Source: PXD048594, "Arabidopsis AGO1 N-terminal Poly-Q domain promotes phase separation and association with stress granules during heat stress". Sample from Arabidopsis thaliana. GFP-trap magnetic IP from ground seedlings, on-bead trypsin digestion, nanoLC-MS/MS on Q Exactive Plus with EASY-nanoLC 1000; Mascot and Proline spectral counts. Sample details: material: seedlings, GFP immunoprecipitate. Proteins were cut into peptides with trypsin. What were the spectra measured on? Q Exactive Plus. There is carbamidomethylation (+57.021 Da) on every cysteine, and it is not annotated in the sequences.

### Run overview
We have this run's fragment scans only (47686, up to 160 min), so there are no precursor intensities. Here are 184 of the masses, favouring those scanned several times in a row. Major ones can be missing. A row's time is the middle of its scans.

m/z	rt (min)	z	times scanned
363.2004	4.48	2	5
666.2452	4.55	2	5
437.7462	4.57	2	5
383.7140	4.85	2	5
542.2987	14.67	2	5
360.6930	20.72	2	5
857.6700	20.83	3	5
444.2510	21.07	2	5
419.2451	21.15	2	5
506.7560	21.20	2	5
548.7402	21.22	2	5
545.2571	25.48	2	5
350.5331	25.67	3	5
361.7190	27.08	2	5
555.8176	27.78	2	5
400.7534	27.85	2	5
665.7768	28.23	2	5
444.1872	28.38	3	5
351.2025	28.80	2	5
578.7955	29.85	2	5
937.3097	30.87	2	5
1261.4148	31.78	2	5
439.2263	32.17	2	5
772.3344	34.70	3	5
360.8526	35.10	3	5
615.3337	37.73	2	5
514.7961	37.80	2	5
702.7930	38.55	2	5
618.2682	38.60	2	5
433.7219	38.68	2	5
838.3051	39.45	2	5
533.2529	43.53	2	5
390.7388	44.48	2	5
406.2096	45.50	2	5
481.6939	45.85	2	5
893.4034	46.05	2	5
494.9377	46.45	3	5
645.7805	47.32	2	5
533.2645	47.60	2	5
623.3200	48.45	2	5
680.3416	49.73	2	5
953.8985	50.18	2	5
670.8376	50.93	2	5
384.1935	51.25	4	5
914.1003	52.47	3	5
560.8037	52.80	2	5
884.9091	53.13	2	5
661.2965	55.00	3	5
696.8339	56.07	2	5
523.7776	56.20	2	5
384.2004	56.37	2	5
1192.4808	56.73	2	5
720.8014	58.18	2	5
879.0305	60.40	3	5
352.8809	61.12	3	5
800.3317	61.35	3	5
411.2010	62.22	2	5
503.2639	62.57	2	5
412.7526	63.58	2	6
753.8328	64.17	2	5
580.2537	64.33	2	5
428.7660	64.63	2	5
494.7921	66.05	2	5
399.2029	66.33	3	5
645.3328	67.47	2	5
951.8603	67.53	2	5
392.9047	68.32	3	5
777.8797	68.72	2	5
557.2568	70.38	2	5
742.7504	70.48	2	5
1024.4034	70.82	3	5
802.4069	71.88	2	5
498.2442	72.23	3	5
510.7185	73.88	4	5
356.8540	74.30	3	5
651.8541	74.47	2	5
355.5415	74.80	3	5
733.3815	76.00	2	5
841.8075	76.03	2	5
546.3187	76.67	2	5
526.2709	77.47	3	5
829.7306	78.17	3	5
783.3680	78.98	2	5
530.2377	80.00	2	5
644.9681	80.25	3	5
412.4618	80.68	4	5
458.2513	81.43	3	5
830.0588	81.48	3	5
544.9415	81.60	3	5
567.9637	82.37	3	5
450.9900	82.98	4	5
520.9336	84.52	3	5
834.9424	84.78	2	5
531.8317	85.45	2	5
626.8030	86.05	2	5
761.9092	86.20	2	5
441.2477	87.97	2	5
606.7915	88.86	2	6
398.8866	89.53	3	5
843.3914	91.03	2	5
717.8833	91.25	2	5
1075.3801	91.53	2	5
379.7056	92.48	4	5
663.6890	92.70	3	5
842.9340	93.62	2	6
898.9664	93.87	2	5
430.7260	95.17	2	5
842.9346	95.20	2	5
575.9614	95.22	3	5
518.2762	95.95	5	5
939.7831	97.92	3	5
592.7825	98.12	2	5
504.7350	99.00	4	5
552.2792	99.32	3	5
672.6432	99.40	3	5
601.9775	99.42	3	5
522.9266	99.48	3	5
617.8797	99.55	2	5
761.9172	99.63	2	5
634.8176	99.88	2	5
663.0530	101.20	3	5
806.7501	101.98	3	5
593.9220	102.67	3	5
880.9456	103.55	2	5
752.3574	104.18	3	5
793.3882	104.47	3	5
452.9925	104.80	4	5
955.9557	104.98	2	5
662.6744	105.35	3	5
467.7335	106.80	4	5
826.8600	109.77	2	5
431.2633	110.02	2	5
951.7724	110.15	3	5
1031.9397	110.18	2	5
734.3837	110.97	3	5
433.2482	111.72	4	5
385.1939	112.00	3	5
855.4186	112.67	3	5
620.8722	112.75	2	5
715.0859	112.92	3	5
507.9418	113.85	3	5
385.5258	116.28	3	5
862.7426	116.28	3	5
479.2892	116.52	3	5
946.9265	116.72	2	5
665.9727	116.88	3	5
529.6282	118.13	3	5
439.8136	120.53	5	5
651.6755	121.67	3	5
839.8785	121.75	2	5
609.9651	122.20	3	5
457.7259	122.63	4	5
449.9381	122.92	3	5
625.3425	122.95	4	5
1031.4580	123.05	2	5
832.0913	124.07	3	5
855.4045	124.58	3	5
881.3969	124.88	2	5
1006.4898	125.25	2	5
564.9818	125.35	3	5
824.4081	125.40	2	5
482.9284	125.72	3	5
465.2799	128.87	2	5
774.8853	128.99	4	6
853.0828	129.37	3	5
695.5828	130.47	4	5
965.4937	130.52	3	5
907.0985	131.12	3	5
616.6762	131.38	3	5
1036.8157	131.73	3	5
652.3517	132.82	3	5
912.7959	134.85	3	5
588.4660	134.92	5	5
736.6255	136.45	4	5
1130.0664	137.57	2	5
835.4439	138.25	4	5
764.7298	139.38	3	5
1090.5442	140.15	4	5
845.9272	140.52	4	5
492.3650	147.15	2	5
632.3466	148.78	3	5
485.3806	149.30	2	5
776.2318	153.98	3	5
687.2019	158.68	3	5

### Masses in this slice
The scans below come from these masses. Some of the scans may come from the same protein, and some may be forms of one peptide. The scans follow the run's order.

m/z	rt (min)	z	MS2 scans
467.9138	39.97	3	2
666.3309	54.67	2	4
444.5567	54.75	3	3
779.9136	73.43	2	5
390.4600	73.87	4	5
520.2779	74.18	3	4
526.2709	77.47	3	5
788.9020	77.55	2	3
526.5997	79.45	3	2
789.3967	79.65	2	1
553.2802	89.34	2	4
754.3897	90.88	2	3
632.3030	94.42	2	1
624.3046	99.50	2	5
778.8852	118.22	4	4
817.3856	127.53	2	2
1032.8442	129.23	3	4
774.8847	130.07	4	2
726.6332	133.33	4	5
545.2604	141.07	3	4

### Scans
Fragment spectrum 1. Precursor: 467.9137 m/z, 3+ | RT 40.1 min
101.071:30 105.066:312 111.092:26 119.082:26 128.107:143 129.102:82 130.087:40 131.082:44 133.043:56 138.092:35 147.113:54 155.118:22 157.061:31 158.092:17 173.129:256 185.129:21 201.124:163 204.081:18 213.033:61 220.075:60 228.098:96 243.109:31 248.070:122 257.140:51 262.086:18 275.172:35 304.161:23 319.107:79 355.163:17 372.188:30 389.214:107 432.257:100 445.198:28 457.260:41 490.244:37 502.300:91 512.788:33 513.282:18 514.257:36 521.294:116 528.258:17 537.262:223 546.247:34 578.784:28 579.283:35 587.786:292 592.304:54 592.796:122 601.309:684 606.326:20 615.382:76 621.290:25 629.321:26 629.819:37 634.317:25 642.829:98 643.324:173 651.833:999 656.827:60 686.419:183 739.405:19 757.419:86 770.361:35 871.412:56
Rank 1: VTCQRPIDREK
Estimated confidence: very strong, 99%
Fragment assignments: 147.11: y(1), 432.26: y(3), 757.42: y(6), 457.26: y(7)^2, 521.29: y(8)^2, 601.31: y(9)^2, 651.83: y(10)^2, 201.12: b(2), 129.10: y(1)-18, 130.09: y(1)-17, 739.41: y(6)-18, 592.30: y(9)-18^2, 592.80: y(9)-17^2, 642.83: y(10)-18^2, 643.32: y(10)-17^2, 173.13: a(2), 262.09: internal TC, 445.20: internal CQR, 546.25: internal TCQR, 101.07: immonium Q, 133.04: immonium C(cam)

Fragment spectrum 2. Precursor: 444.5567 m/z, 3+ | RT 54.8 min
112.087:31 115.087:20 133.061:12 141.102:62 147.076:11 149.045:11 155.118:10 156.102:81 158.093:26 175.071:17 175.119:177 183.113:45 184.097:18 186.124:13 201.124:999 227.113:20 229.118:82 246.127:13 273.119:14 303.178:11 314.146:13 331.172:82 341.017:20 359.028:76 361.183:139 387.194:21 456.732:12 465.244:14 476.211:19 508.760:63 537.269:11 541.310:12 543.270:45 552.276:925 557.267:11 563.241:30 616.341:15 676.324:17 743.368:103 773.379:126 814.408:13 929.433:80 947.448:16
Rank 1: DISSRPLSDADR
Estimated confidence: very strong, 99%
Fragment assignments: 175.12: y(1), 361.18: y(3), 476.21: y(4), 563.24: y(5), 676.32: y(6), 773.38: y(7), 387.19: y(7)^2, 465.24: y(8)^2, 508.76: y(9)^2, 552.28: y(10)^2, 229.12: b(2), 158.09: y(1)-17, 273.12: y(2)-17, 456.73: y(8)-17^2, 543.27: y(10)-18^2, 201.12: a(2), 147.08: internal SS-28, 175.07: internal SS, 331.17: internal SSR, 112.09: immonium R-17

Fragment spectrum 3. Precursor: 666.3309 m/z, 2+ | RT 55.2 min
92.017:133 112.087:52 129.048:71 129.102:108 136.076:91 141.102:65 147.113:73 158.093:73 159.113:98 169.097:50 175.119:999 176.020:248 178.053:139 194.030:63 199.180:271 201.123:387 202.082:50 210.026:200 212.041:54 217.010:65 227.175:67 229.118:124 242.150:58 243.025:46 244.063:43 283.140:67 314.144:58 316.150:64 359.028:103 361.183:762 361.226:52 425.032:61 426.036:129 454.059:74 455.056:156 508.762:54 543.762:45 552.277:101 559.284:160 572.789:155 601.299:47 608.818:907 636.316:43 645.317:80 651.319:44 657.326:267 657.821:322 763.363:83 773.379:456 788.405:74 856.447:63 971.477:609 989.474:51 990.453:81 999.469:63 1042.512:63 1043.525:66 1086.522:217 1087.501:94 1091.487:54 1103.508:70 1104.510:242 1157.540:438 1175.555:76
The same neutral mass as scan 2, at another charge and at about the same time. Shared peaks include scan 2's b(2), y(1), y(3), y(7), y(9)^2 and y(10)^2.
Rank 1: DISSRPLSDADR
Estimated confidence: very strong, 99%
Fragment assignments: 175.12: y(1), 361.18: y(3), 773.38: y(7), 508.76: y(9)^2, 552.28: y(10)^2, 608.82: y(11)^2, 229.12: b(2), 316.15: b(3), 559.28: b(5), 856.45: b(8), 971.48: b(9), 1042.51: b(10), 1157.54: b(11), 158.09: y(1)-17, 1086.52: y(10)-17, 543.76: y(10)-17^2, 201.12: a(2), 657.33: parent-18^2, 657.82: parent-17^2, 112.09: immonium R-17, 1043.53: b(10) M+1

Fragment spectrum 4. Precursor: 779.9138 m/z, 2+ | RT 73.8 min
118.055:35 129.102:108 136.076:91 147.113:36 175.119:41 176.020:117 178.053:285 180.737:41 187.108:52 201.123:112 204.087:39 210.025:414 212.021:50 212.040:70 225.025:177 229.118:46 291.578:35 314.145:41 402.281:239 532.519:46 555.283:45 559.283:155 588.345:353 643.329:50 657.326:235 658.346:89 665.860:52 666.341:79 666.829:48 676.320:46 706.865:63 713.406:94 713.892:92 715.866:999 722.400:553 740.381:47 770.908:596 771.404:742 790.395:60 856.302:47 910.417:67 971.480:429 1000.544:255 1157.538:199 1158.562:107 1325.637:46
Against scan 2, the neutral mass is about 227.16 Da heavier. Recurring here: scan 2's b(2). Shifted by that mass, divided by the ion's charge: scan 2's y(1) to 402.28 (y(3) here), y(3) to 588.35 (y(5) here), y(5) to 790.40 (y(7) here), y(7) to 1000.54 (y(9) here), y(10)^2 to 665.86 (y(12)^2 here).
Rank 1: DISSRPLSDADRVK
Estimated confidence: very strong, 99%
Fragment assignments: 147.11: y(1), 402.28: y(3), 588.35: y(5), 790.40: y(7), 1000.54: y(9), 665.86: y(12)^2, 722.40: y(13)^2, 229.12: b(2), 559.28: b(5), 971.48: b(9), 1157.54: b(11), 657.33: b(12)^2, 706.87: b(13)^2, 129.10: y(1)-18, 713.41: y(13)-18^2, 713.89: y(13)-17^2, 201.12: a(2), 770.91: parent-18^2, 771.40: parent-17^2

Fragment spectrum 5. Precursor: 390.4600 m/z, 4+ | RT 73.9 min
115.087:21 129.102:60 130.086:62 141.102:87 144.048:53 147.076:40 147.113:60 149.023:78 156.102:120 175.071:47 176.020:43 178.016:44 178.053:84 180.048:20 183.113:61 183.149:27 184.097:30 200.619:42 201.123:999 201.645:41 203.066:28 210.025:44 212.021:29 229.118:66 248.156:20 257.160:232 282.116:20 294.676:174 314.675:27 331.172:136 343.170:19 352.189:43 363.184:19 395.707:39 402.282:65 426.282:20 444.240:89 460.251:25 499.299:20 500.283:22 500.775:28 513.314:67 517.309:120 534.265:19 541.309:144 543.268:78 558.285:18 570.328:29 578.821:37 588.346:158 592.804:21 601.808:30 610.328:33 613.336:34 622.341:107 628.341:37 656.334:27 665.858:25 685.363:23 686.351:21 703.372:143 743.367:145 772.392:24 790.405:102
Same neutral mass as scan 4, in a different charge state and at about the same time. The peaks in common include scan 4's b(2), y(1), y(3), y(5), y(7) and y(12)^2.
Rank 1: DISSRPLSDADRVK
Estimated confidence: very strong, 99%
Fragment assignments: 147.11: y(1), 402.28: y(3), 201.65: y(3)^2, 517.31: y(4), 588.35: y(5), 294.68: y(5)^2, 703.37: y(6), 352.19: y(6)^2, 790.41: y(7), 395.71: y(7)^2, 500.78: y(9)^2, 578.82: y(10)^2, 622.34: y(11)^2, 665.86: y(12)^2, 444.24: y(12)^3, 229.12: b(2), 656.33: b(6), 129.10: y(1)-18, 130.09: y(1)-17, 499.30: y(4)-18, 500.28: y(4)-17, 685.36: y(6)-18, 686.35: y(6)-17, 772.39: y(7)-18, 613.34: y(11)-18^2, 201.12: a(2), 628.34: a(6), 147.08: internal SS-28, 175.07: internal SS, 203.07: internal SD, 331.17: internal SSR, 343.17: internal ADR

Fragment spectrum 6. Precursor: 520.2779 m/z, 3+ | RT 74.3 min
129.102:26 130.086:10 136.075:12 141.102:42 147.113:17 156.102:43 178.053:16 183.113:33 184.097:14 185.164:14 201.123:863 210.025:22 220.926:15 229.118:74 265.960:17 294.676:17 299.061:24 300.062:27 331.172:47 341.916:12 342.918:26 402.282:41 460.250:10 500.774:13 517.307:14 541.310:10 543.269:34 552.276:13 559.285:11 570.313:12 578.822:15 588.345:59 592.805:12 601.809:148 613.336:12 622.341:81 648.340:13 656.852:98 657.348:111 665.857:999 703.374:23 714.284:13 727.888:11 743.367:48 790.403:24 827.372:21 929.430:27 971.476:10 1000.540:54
Same neutral mass as scan 5, in a different charge state and at about the same time. Recurring here: scan 5's y(5), y(5)^2, y(6), y(7), y(9)^2, y(10)^2, y(11)^2 and y(12)^2.
Rank 1: DISSRPLSDADRVK
Estimated confidence: very strong, 99%
Fragment assignments: 147.11: y(1), 402.28: y(3), 517.31: y(4), 588.35: y(5), 294.68: y(5)^2, 703.37: y(6), 790.40: y(7), 1000.54: y(9), 500.77: y(9)^2, 578.82: y(10)^2, 622.34: y(11)^2, 665.86: y(12)^2, 229.12: b(2), 559.29: b(5), 971.48: b(9), 129.10: y(1)-18, 130.09: y(1)-17, 570.31: y(10)-17^2, 613.34: y(11)-18^2, 656.85: y(12)-18^2, 657.35: y(12)-17^2, 201.12: a(2), 331.17: internal SSR

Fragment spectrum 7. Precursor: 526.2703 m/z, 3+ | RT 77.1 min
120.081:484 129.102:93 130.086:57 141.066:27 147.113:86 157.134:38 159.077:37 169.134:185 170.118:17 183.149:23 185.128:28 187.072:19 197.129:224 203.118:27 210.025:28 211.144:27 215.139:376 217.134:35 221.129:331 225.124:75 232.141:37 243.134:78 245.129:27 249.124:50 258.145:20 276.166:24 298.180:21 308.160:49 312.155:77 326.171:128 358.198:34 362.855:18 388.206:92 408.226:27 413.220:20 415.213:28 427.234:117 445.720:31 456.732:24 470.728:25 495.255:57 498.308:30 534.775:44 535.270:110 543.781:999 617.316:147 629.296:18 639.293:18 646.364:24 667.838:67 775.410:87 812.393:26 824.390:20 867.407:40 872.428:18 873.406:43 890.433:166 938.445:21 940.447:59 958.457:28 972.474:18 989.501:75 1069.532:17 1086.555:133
Rank 1: ELTFPVDERNTQK
Estimated confidence: very strong, 99%
Fragment assignments: 147.11: y(1), 646.36: y(5), 775.41: y(6), 388.21: y(6)^2, 890.43: y(7), 445.72: y(7)^2, 989.50: y(8), 495.26: y(8)^2, 1086.56: y(9), 543.78: y(9)^2, 617.32: y(10)^2, 667.84: y(11)^2, 243.13: b(2), 129.10: y(1)-18, 130.09: y(1)-17, 258.15: y(2)-17, 872.43: y(7)-18, 873.41: y(7)-17, 972.47: y(8)-17, 534.78: y(9)-18^2, 225.12: b(2)-18, 326.17: b(3)-18, 1069.53: b(9)-18, 535.27: b(9)-18^2, 215.14: a(2), 169.13: internal PV-28, 197.13: internal PV, 217.13: internal FP-28, 221.13: internal TF-28, 245.13: internal FP, 249.12: internal TF, 312.16: internal PVD, 120.08: immonium F

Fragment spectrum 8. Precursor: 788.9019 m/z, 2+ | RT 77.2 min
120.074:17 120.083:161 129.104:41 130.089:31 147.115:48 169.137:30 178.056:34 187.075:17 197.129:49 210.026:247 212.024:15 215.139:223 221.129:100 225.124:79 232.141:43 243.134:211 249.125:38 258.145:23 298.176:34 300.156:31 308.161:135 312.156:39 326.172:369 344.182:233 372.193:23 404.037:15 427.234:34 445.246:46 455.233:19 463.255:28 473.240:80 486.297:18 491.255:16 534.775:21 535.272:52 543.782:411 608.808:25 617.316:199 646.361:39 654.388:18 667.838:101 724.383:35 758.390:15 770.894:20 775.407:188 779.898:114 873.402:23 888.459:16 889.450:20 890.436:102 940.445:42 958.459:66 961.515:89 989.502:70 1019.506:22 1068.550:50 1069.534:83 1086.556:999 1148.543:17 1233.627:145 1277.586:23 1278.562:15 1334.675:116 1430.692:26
The same neutral mass as scan 7, in a different charge state and at about the same time. Recurring here: that scan's y(5), y(6), y(7), y(8), y(9), y(9)^2, y(10)^2 and y(11)^2.
Rank 1: ELTFPVDERNTQK
Estimated confidence: very strong, 99%
Fragment assignments: 147.12: y(1), 646.36: y(5), 775.41: y(6), 890.44: y(7), 989.50: y(8), 1086.56: y(9), 543.78: y(9)^2, 1233.63: y(10), 617.32: y(10)^2, 1334.68: y(11), 667.84: y(11)^2, 724.38: y(12)^2, 243.13: b(2), 344.18: b(3), 491.26: b(4), 1430.69: b(12), 130.09: y(1)-17, 258.15: y(2)-17, 873.40: y(7)-17, 1068.55: y(9)-18, 534.78: y(9)-18^2, 608.81: y(10)-17^2, 225.12: b(2)-18, 326.17: b(3)-18, 473.24: b(4)-18, 1069.53: b(9)-18, 535.27: b(9)-18^2, 215.14: a(2), 463.26: a(4), 779.90: parent-18^2, 197.13: internal PV, 221.13: internal TF-28, 249.13: internal TF, 312.16: internal PVD, 445.25: internal TFPV, 120.08: immonium F

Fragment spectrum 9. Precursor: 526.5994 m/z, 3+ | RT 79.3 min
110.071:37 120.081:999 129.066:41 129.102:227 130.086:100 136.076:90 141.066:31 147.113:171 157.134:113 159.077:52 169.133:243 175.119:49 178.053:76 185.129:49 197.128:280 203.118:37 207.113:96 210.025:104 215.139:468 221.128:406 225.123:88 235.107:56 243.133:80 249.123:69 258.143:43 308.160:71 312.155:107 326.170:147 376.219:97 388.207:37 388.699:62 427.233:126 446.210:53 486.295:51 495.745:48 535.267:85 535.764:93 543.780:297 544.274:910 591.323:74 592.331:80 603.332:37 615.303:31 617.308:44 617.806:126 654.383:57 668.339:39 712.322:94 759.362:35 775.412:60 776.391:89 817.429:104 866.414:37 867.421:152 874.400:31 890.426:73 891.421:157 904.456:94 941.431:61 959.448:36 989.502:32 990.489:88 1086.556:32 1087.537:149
Compared with scan 8, the neutral mass is about 0.99 Da heavier. Recurring here: that scan's b(2) and y(1). Moved by the same mass, divided by the ion's charge: that scan's y(6) to 776.39, y(7) to 891.42, y(8) to 990.49, y(10)^2 to 617.81, y(11)^2 to 668.34.
Rank 1: ELTFPVDERN(+0.98)TQK
Estimated confidence: strong, 95%
Fragment assignments: 147.11: y(1), 376.22: y(3), 776.39: y(6), 388.70: y(6)^2, 891.42: y(7), 446.21: y(7)^2, 990.49: y(8), 495.75: y(8)^2, 617.81: y(10)^2, 668.34: y(11)^2, 243.13: b(2), 1087.54: b(9), 544.27: b(9)^2, 129.10: y(1)-18, 130.09: y(1)-17, 258.14: y(2)-17, 759.36: y(6)-17, 874.40: y(7)-17, 225.12: b(2)-18, 326.17: b(3)-18, 535.27: b(9)-18^2, 535.76: b(9)-17^2, 215.14: a(2), 169.13: internal PV-28, 197.13: internal PV, 221.13: internal TF-28, 249.12: internal TF, 312.16: internal PVD, 712.32: internal PVDERN(+0.98), 120.08: immonium F

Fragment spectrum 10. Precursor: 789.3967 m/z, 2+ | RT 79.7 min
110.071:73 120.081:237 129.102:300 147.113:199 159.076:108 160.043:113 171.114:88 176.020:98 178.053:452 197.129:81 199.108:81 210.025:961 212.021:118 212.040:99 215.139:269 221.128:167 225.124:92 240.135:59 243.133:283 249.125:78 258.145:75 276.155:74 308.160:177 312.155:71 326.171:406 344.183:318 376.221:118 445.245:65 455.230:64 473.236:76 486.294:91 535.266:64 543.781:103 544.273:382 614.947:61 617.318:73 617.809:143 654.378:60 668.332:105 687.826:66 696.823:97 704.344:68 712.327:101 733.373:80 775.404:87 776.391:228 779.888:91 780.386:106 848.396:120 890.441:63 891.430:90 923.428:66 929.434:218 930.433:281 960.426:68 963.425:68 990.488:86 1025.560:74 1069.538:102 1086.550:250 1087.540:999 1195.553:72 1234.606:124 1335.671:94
Same neutral mass as scan 9, in a different charge state and at about the same time. The peaks in common include scan 9's b(9)^2, y(1), y(3), y(6), y(7), y(8), y(10)^2 and y(11)^2.
Rank 1: ELTFPVDERN(+0.98)TQK
Estimated confidence: moderate, 70%
Runners-up: ELTFPVDERNTQ(+0.98)K (very weak, 25%)
The doubt is over which residue is modified.
Fragment assignments (top candidate): 147.11: y(1), 376.22: y(3), 776.39: y(6), 891.43: y(7), 990.49: y(8), 1234.61: y(10), 617.81: y(10)^2, 1335.67: y(11), 668.33: y(11)^2, 243.13: b(2), 344.18: b(3), 1087.54: b(9), 544.27: b(9)^2, 129.10: y(1)-18, 258.15: y(2)-17, 225.12: b(2)-18, 326.17: b(3)-18, 473.24: b(4)-18, 1069.54: b(9)-18, 535.27: b(9)-18^2, 215.14: a(2), 780.39: parent-18^2, 197.13: internal PV, 221.13: internal TF-28, 249.13: internal TF, 312.16: internal PVD, 445.25: internal TFPV, 712.33: internal PVDERN(+0.98), 120.08: immonium F

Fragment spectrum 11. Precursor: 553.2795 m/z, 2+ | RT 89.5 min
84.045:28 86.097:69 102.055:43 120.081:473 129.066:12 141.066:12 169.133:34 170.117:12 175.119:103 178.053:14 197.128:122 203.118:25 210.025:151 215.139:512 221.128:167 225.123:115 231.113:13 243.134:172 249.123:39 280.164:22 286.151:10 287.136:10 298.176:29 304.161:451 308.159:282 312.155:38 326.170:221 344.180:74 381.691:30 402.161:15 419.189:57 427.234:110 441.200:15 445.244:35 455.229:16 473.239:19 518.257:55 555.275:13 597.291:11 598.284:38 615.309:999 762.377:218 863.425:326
Relative to scan 7, this peptide measures about 471.24 Da lighter. Shared peaks include scan 7's b(2). Moved by the same mass: scan 7's y(5) to 175.12 (y(1) here), y(6) to 304.16 (y(2) here), y(7) to 419.19 (y(3) here), y(8) to 518.26 (y(4) here), y(9) to 615.31 (y(5) here).
Rank 1: ELTFPVDER
Estimated confidence: very strong, 99%
Fragment assignments: 175.12: y(1), 304.16: y(2), 419.19: y(3), 518.26: y(4), 615.31: y(5), 308.16: y(5)^2, 762.38: y(6), 381.69: y(6)^2, 863.43: y(7), 243.13: b(2), 344.18: b(3), 286.15: y(2)-18, 287.14: y(2)-17, 402.16: y(3)-17, 598.28: y(5)-17, 225.12: b(2)-18, 326.17: b(3)-18, 473.24: b(4)-18, 102.06: a(1), 215.14: a(2), 169.13: internal PV-28, 197.13: internal PV, 221.13: internal TF-28, 231.11: internal TF-18, 249.12: internal TF, 312.16: internal PVD, 441.20: internal PVDE, 445.24: internal TFPV, 84.05: immonium E-18, 86.10: immonium L/I, 120.08: immonium F

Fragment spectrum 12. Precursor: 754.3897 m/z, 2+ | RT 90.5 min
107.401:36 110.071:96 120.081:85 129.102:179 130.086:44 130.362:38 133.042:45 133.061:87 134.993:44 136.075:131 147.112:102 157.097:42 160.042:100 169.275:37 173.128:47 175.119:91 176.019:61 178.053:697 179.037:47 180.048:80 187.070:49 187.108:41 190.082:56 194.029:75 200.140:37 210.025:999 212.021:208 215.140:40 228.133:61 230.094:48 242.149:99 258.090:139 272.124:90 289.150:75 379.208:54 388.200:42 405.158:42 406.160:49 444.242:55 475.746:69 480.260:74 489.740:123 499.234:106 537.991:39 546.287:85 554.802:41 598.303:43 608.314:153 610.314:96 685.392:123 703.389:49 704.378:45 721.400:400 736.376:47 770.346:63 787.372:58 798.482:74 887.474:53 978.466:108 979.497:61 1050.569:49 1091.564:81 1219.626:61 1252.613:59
Rank 1: IQHTQLPCLQVGN
Estimated confidence: very strong, 99%
Fragment assignments: 133.06: y(1), 190.08: y(2), 289.15: y(3), 787.37: y(7), 242.15: b(2), 379.21: b(3), 480.26: b(4), 608.31: b(5), 721.40: b(6), 489.74: b(8)^2, 1091.56: b(9), 546.29: b(9)^2, 1219.63: b(10), 610.31: b(10)^2, 272.12: y(3)-17, 770.35: y(7)-17, 703.39: b(6)-18, 704.38: b(6)-17, 499.23: internal QLPC, 598.30: internal PCLQV, 110.07: immonium H, 133.04: immonium C(cam)

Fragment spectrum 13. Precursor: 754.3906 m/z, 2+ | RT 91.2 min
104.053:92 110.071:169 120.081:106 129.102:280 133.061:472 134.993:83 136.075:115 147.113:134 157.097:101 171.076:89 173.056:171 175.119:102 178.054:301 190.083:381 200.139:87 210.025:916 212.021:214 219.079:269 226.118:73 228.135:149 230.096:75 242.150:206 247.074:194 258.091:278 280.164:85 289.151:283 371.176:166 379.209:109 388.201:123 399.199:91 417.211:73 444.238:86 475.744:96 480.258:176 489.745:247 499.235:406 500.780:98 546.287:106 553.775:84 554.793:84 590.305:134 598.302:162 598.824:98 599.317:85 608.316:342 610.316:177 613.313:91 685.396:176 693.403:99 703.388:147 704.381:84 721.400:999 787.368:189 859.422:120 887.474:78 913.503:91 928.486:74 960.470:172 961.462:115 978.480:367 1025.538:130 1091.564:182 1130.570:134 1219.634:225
Same precursor as scan 12. Recurring here: that scan's b(8)^2, b(9), b(9)^2, b(10), b(10)^2, y(1), y(2) and y(3).
Rank 1: IQHTQLPCLQVGN
Estimated confidence: very strong, 99%
Fragment assignments: 133.06: y(1), 190.08: y(2), 289.15: y(3), 417.21: y(4), 242.15: b(2), 379.21: b(3), 480.26: b(4), 608.32: b(5), 721.40: b(6), 978.48: b(8), 489.75: b(8)^2, 1091.56: b(9), 546.29: b(9)^2, 1219.63: b(10), 610.32: b(10)^2, 173.06: y(2)-17, 399.20: y(4)-18, 590.31: b(5)-18, 703.39: b(6)-18, 960.47: b(8)-18, 961.46: b(8)-17, 693.40: a(6), 129.10: internal VG-28, 157.10: internal VG, 200.14: internal QV-28, 228.14: internal QV, 230.10: internal PC-28, 258.09: internal PC, 371.18: internal LPC, 499.24: internal QLPC, 598.30: internal PCLQV, 110.07: immonium H

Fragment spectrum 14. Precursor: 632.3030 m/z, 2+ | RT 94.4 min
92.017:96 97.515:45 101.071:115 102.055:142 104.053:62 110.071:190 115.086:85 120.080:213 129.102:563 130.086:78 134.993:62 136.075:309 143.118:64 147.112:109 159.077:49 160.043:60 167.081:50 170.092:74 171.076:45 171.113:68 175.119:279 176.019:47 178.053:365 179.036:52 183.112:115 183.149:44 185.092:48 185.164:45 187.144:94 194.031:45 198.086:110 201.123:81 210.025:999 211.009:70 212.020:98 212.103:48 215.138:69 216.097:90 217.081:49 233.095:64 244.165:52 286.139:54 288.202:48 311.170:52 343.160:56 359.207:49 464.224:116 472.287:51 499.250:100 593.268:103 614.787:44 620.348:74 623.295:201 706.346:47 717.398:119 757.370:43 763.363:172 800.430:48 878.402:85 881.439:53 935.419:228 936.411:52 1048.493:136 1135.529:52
Rank 1: QSLGDGLESW(+15.99)R
Estimated confidence: moderate, 75%
Fragment assignments: 175.12: y(1), 464.22: y(3), 593.27: y(4), 706.35: y(5), 763.36: y(6), 878.40: y(7), 935.42: y(8), 1048.49: y(9), 1135.53: y(10), 216.10: b(2), 198.09: b(2)-18, 311.17: b(3)-18, 101.07: a(1), 623.30: parent-18^2, 286.14: internal LGD, 343.16: internal LGDG, 102.06: immonium E

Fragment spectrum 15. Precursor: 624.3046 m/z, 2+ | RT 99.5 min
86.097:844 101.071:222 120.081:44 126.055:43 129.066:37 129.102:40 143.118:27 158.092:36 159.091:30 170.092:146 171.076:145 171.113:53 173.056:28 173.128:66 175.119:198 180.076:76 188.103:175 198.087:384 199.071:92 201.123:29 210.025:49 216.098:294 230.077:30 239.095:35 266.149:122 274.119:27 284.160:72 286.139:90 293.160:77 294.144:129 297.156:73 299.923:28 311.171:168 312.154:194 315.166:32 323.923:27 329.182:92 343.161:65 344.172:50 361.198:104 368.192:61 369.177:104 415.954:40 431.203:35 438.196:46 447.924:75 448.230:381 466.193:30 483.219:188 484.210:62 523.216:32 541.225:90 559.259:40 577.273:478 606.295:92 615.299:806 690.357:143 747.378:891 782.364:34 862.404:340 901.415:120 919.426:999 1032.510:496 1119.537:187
Rank 1: QSLGDGLESWR
Estimated confidence: very strong, 99%
Fragment assignments: 175.12: y(1), 361.20: y(2), 448.23: y(3), 577.27: y(4), 690.36: y(5), 747.38: y(6), 862.40: y(7), 919.43: y(8), 1032.51: y(9), 1119.54: y(10), 216.10: b(2), 329.18: b(3), 158.09: y(1)-17, 344.17: y(2)-17, 431.20: y(3)-17, 559.26: y(4)-18, 901.42: y(8)-18, 198.09: b(2)-18, 199.07: b(2)-17, 311.17: b(3)-18, 312.15: b(3)-17, 368.19: b(4)-18, 369.18: b(4)-17, 483.22: b(5)-18, 541.23: b(6)-17, 782.36: b(8)-18, 101.07: a(1), 188.10: a(2), 615.30: parent-18^2, 143.12: internal LG-28, 171.11: internal LG, 173.06: internal GD, 173.13: internal SL-28, 201.12: internal SL, 230.08: internal GDG, 274.12: internal SW, 286.14: internal LGD, 343.16: internal LGDG, 86.10: immonium L/I, 159.09: immonium W

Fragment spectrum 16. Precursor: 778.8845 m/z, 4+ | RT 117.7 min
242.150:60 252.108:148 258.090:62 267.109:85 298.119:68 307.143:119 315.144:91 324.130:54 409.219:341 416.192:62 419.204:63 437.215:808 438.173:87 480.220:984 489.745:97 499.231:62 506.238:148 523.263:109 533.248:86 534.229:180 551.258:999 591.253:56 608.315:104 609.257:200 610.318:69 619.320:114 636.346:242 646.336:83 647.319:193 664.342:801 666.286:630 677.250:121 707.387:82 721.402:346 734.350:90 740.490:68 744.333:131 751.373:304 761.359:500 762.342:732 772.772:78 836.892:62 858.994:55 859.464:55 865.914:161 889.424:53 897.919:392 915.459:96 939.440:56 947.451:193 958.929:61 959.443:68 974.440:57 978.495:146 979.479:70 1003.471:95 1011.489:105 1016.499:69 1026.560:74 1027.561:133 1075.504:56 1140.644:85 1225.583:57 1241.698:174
Compared with scan 13, this peptide measures about 1604.74 Da heavier. The peaks in common include scan 13's b(2), b(5), b(6), b(8)^2 and b(10)^2.
Rank 1: IQHTQLPCLQVGNSNRPNYLPM(+15.99)EVCK
Estimated confidence: strong, 90%
Fragment assignments: 307.14: y(2), 897.92: y(15)^2, 947.45: y(16)^2, 1011.49: y(17)^2, 242.15: b(2), 608.32: b(5), 721.40: b(6), 489.75: b(8)^2, 610.32: b(10)^2, 865.91: y(15)-64^2, 979.48: y(17)-64^2, 915.46: b(16)-17^2

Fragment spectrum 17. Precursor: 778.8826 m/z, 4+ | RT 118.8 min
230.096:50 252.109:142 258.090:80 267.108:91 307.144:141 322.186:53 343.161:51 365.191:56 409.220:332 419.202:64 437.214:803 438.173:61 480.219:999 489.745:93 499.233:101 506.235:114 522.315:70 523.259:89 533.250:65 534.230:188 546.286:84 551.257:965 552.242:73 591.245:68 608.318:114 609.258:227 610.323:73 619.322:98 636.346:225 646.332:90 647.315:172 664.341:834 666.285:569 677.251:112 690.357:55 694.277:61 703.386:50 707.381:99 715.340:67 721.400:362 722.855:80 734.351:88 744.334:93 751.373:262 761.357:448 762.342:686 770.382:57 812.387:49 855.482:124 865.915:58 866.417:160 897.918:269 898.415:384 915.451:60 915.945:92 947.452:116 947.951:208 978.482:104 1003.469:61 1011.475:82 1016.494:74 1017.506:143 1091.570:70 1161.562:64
Same precursor as scan 16. Shared peaks include that scan's b(5), b(6), b(8)^2, b(10)^2, y(2), y(15)^2, y(16)^2 and y(17)^2.
Rank 1: IQHTQLPCLQVGNSNRPNYLPM(+15.99)EVCK
Estimated confidence: strong, 90%
Fragment assignments: 307.14: y(2), 812.39: y(13)^2, 897.92: y(15)^2, 947.45: y(16)^2, 1011.48: y(17)^2, 608.32: b(5), 721.40: b(6), 978.48: b(8), 489.75: b(8)^2, 1091.57: b(9), 546.29: b(9)^2, 610.32: b(10)^2, 865.92: y(15)-64^2, 703.39: b(6)-18, 915.45: b(16)-17^2, 898.42: y(15)^2 M+1, 915.95: b(16)-17^2 M+1, 947.95: y(16)^2 M+1

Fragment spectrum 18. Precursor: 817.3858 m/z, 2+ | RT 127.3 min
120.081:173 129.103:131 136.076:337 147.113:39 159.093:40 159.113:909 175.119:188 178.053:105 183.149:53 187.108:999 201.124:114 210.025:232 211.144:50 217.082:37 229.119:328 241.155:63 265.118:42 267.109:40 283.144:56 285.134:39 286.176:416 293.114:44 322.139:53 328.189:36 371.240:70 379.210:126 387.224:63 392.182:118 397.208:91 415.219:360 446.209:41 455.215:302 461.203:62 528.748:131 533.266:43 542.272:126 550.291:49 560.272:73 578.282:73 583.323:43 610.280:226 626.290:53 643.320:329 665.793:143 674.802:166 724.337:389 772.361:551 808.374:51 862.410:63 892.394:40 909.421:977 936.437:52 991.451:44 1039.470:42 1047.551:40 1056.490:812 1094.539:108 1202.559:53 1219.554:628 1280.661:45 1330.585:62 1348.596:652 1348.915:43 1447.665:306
Rank 1: SVVEYFHETYGFR
Estimated confidence: very strong, 99%
Fragment assignments: 175.12: y(1), 379.21: y(3), 542.27: y(4), 643.32: y(5), 772.36: y(6), 909.42: y(7), 455.22: y(7)^2, 1056.49: y(8), 528.75: y(8)^2, 1219.55: y(9), 610.28: y(9)^2, 1348.60: y(10), 674.80: y(10)^2, 1447.67: y(11), 724.34: y(11)^2, 187.11: b(2), 286.18: b(3), 415.22: b(4), 578.28: b(5), 862.41: b(7), 991.45: b(8), 626.29: y(5)-17, 892.39: y(7)-17, 446.21: y(7)-18^2, 1039.47: y(8)-17, 1330.59: y(10)-18, 665.79: y(10)-18^2, 397.21: b(4)-18, 560.27: b(5)-18, 159.11: a(2), 387.22: a(4), 550.29: a(5), 808.37: parent-18^2, 201.12: internal VE-28, 229.12: internal VE, 265.12: internal TY, 267.11: internal HE, 285.13: internal FH, 293.11: internal EY, 322.14: internal TYG, 328.19: internal VVE, 392.18: internal VEY, 120.08: immonium F, 136.08: immonium Y

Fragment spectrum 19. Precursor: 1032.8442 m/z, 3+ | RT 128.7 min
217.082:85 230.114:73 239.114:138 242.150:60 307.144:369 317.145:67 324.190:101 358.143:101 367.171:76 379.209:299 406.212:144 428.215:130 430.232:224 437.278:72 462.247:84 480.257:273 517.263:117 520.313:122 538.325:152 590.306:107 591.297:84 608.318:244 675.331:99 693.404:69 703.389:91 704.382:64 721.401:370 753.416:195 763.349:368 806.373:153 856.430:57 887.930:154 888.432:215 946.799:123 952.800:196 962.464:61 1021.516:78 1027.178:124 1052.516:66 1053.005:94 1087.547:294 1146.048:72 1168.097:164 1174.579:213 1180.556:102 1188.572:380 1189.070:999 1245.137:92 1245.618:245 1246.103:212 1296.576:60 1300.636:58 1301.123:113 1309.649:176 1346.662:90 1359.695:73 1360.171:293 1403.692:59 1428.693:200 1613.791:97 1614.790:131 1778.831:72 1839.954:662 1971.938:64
Relative to scan 17, the neutral mass is about 15.99 Da lighter. Recurring here: that scan's b(5), b(6) and y(2).
Rank 1: IQHTQLPCLQVGNSNRPNYLPMEVCK
Estimated confidence: strong, 90%
Fragment assignments: 307.14: y(2), 406.21: y(3), 763.35: y(6), 1778.83: y(15), 1188.57: y(20)^2, 242.15: b(2), 379.21: b(3), 480.26: b(4), 608.32: b(5), 721.40: b(6), 1300.64: y(22)-17^2, 462.25: b(4)-18, 590.31: b(5)-18, 703.39: b(6)-18, 693.40: a(6), 1027.18: parent-17^3, 358.14: internal PME, 367.17: internal QHT, 1189.07: y(20)^2 M+1

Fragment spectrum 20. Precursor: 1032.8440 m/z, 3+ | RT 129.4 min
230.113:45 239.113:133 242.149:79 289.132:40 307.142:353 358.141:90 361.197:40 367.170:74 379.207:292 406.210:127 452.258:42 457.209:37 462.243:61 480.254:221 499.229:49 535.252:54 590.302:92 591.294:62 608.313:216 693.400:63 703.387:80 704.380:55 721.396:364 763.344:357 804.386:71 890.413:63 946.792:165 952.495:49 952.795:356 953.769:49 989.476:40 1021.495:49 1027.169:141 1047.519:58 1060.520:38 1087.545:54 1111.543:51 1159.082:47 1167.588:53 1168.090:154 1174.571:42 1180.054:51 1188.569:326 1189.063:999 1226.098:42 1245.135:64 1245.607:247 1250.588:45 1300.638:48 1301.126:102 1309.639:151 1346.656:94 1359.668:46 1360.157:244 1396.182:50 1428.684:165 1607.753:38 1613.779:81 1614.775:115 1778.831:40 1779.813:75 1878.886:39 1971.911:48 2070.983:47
Same precursor as scan 19. Shared peaks include that scan's b(4), b(5), b(6), y(2), y(3), y(6), y(15) and y(20)^2.
Rank 1: IQHTQLPCLQVGNSNRPNYLPMEVCK
Estimated confidence: strong, 90%
Fragment assignments: 307.14: y(2), 406.21: y(3), 535.25: y(4), 763.34: y(6), 1250.59: y(10), 1607.75: y(13), 804.39: y(13)^2, 1778.83: y(15), 1188.57: y(20)^2, 1359.67: y(23)^2, 242.15: b(2), 379.21: b(3), 480.25: b(4), 608.31: b(5), 721.40: b(6), 1167.59: b(20)^2, 289.13: y(2)-18, 1180.05: y(20)-17^2, 462.24: b(4)-18, 590.30: b(5)-18, 703.39: b(6)-18, 1159.08: b(20)-17^2, 452.26: a(4), 693.40: a(6), 1027.17: parent-17^3, 230.11: internal TQ, 239.11: internal HT, 358.14: internal PME, 367.17: internal QHT, 457.21: internal PMEV, 499.23: internal QLPC

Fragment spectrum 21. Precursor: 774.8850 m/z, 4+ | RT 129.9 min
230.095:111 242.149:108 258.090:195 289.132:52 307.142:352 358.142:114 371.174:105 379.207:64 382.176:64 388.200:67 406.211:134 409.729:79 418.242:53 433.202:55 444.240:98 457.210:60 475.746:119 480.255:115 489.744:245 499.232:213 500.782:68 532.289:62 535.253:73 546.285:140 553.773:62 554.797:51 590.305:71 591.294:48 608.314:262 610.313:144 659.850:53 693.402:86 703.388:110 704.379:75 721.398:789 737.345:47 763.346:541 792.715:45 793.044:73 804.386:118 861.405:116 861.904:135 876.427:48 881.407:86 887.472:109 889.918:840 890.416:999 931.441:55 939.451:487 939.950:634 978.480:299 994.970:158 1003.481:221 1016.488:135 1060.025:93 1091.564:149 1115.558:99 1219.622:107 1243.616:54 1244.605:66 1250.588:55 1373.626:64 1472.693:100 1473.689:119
Same neutral mass as scan 19, in a different charge state. Shared peaks include scan 19's b(2), b(3), b(4), b(5), b(6), y(2), y(3) and y(6).
Rank 1: IQHTQLPCLQVGNSNRPNYLPMEVCK
Estimated confidence: very strong, 99%
Fragment assignments: 307.14: y(2), 406.21: y(3), 535.25: y(4), 763.35: y(6), 382.18: y(6)^2, 876.43: y(7), 1250.59: y(10), 804.39: y(13)^2, 861.41: y(14)^2, 889.92: y(15)^2, 939.45: y(16)^2, 1003.48: y(17)^2, 1060.03: y(18)^2, 792.72: y(20)^3, 242.15: b(2), 379.21: b(3), 480.26: b(4), 608.31: b(5), 721.40: b(6), 409.73: b(7)^2, 978.48: b(8), 489.74: b(8)^2, 1091.56: b(9), 546.29: b(9)^2, 1219.62: b(10), 610.31: b(10)^2, 659.85: b(11)^2, 289.13: y(2)-18, 388.20: y(3)-18, 881.41: y(15)-17^2, 994.97: y(17)-17^2, 590.31: b(5)-18, 703.39: b(6)-18, 693.40: a(6), 230.10: internal PC-28, 258.09: internal PC, 358.14: internal PME, 371.17: internal LPC, 457.21: internal PMEV, 499.23: internal QLPC, 793.04: y(20)^3 M+1, 861.90: y(14)^2 M+1, 890.42: y(15)^2 M+1, 939.95: y(16)^2 M+1

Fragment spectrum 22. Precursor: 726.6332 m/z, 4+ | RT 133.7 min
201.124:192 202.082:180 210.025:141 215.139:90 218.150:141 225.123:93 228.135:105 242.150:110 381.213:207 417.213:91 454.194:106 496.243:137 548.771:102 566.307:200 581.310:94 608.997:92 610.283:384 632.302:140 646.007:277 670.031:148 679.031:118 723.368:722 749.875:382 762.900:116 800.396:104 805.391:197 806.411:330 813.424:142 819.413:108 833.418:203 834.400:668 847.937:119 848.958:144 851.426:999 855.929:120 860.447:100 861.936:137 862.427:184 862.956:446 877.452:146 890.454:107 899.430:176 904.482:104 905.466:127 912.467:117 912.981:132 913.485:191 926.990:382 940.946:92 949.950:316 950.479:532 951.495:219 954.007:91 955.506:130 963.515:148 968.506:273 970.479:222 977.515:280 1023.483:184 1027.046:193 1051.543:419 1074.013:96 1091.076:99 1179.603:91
Rank 1: VTCQRPIDREKDILQTVQLNDYAK
Estimated confidence: very strong, 99%
Fragment assignments: 218.15: y(2), 381.21: y(3), 496.24: y(4), 610.28: y(5), 723.37: y(6), 851.43: y(7), 1051.54: y(9), 1179.60: y(10), 201.12: b(2), 970.48: b(8), 749.88: b(12)^2, 806.41: b(13)^2, 862.96: b(14)^2, 926.99: b(15)^2, 977.52: b(16)^2, 1027.05: b(17)^2, 1091.08: b(18)^2, 833.42: y(7)-18, 834.40: y(7)-17, 417.21: y(7)-18^2, 968.51: b(16)-18^2, 228.14: internal VQ, 242.15: internal LQ

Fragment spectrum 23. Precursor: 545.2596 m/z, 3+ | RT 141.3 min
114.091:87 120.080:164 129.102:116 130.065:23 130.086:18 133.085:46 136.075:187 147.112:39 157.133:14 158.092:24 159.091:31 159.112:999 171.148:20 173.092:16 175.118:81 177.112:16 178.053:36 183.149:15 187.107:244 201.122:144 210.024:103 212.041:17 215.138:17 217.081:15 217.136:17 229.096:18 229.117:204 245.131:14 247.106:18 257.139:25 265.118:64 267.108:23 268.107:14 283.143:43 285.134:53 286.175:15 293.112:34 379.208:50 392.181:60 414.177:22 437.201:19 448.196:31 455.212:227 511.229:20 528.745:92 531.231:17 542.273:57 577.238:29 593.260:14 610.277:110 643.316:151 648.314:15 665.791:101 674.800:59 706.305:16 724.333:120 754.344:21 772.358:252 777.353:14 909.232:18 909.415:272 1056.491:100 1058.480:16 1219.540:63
The same neutral mass as scan 18, in a different charge state, but 14 min later. Recurring here: scan 18's y(7), y(7)^2, y(8), y(8)^2, y(9), y(9)^2, y(10)^2 and y(11)^2.
Rank 1: SVVEYFHETYGFR
Estimated confidence: very strong, 99%
Fragment assignments: 175.12: y(1), 379.21: y(3), 542.27: y(4), 643.32: y(5), 772.36: y(6), 909.42: y(7), 455.21: y(7)^2, 1056.49: y(8), 528.75: y(8)^2, 1219.54: y(9), 610.28: y(9)^2, 674.80: y(10)^2, 724.33: y(11)^2, 187.11: b(2), 286.18: b(3), 158.09: y(1)-17, 754.34: y(6)-18, 665.79: y(10)-18^2, 159.11: a(2), 201.12: internal VE-28, 229.12: internal VE, 247.11: internal TY-18, 257.14: internal FH-28, 265.12: internal TY, 267.11: internal HE, 285.13: internal FH, 293.11: internal EY, 392.18: internal VEY, 414.18: internal FHE, 448.20: internal YFH, 577.24: internal EYFH, 120.08: immonium F, 136.08: immonium Y

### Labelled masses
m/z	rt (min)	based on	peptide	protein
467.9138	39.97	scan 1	VTCQRPIDREK	AGO1
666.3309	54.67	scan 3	DISSRPLSDADR	AGO1
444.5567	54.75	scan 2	DISSRPLSDADR	AGO1
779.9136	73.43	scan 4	DISSRPLSDADRVK	AGO1
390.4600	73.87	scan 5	DISSRPLSDADRVK	AGO1
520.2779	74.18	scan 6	DISSRPLSDADRVK	AGO1
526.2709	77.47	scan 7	ELTFPVDERNTQK	AGO1
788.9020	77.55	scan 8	ELTFPVDERNTQK	AGO1
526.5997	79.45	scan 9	ELTFPVDERN(+0.98)TQK	AGO1
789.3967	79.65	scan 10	ELTFPVDERN(+0.98)TQK (site uncertain)	AGO1
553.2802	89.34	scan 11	ELTFPVDER	AGO1
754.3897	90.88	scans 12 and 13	IQHTQLPCLQVGN	AGO1
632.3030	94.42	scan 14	QSLGDGLESW(+15.99)R (uncertain)	AGO1, if the peptide is right
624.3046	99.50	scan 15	QSLGDGLESWR	AGO1
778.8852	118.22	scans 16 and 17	IQHTQLPCLQVGNSNRPNYLPM(+15.99)EVCK	AGO1
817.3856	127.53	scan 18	SVVEYFHETYGFR	AGO1
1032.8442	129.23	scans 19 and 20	IQHTQLPCLQVGNSNRPNYLPMEVCK	AGO1
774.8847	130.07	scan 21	IQHTQLPCLQVGNSNRPNYLPMEVCK	AGO1
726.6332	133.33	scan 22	VTCQRPIDREKDILQTVQLNDYAK	AGO1
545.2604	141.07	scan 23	SVVEYFHETYGFR	AGO1

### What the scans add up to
- Scans 1, 2, 3, 4, 5, 6, 7, 8, 9, 10, 11, 12, 13, 15, 16, 17, 18, 19, 20, 21, 22 and 23: 10 peptides of Protein argonaute 1 (AGO1, O04379). These scans cover residues 349-359, 400-413, 447-498 and 520-543 of its 1048 residues. Scan 14 may belong here too.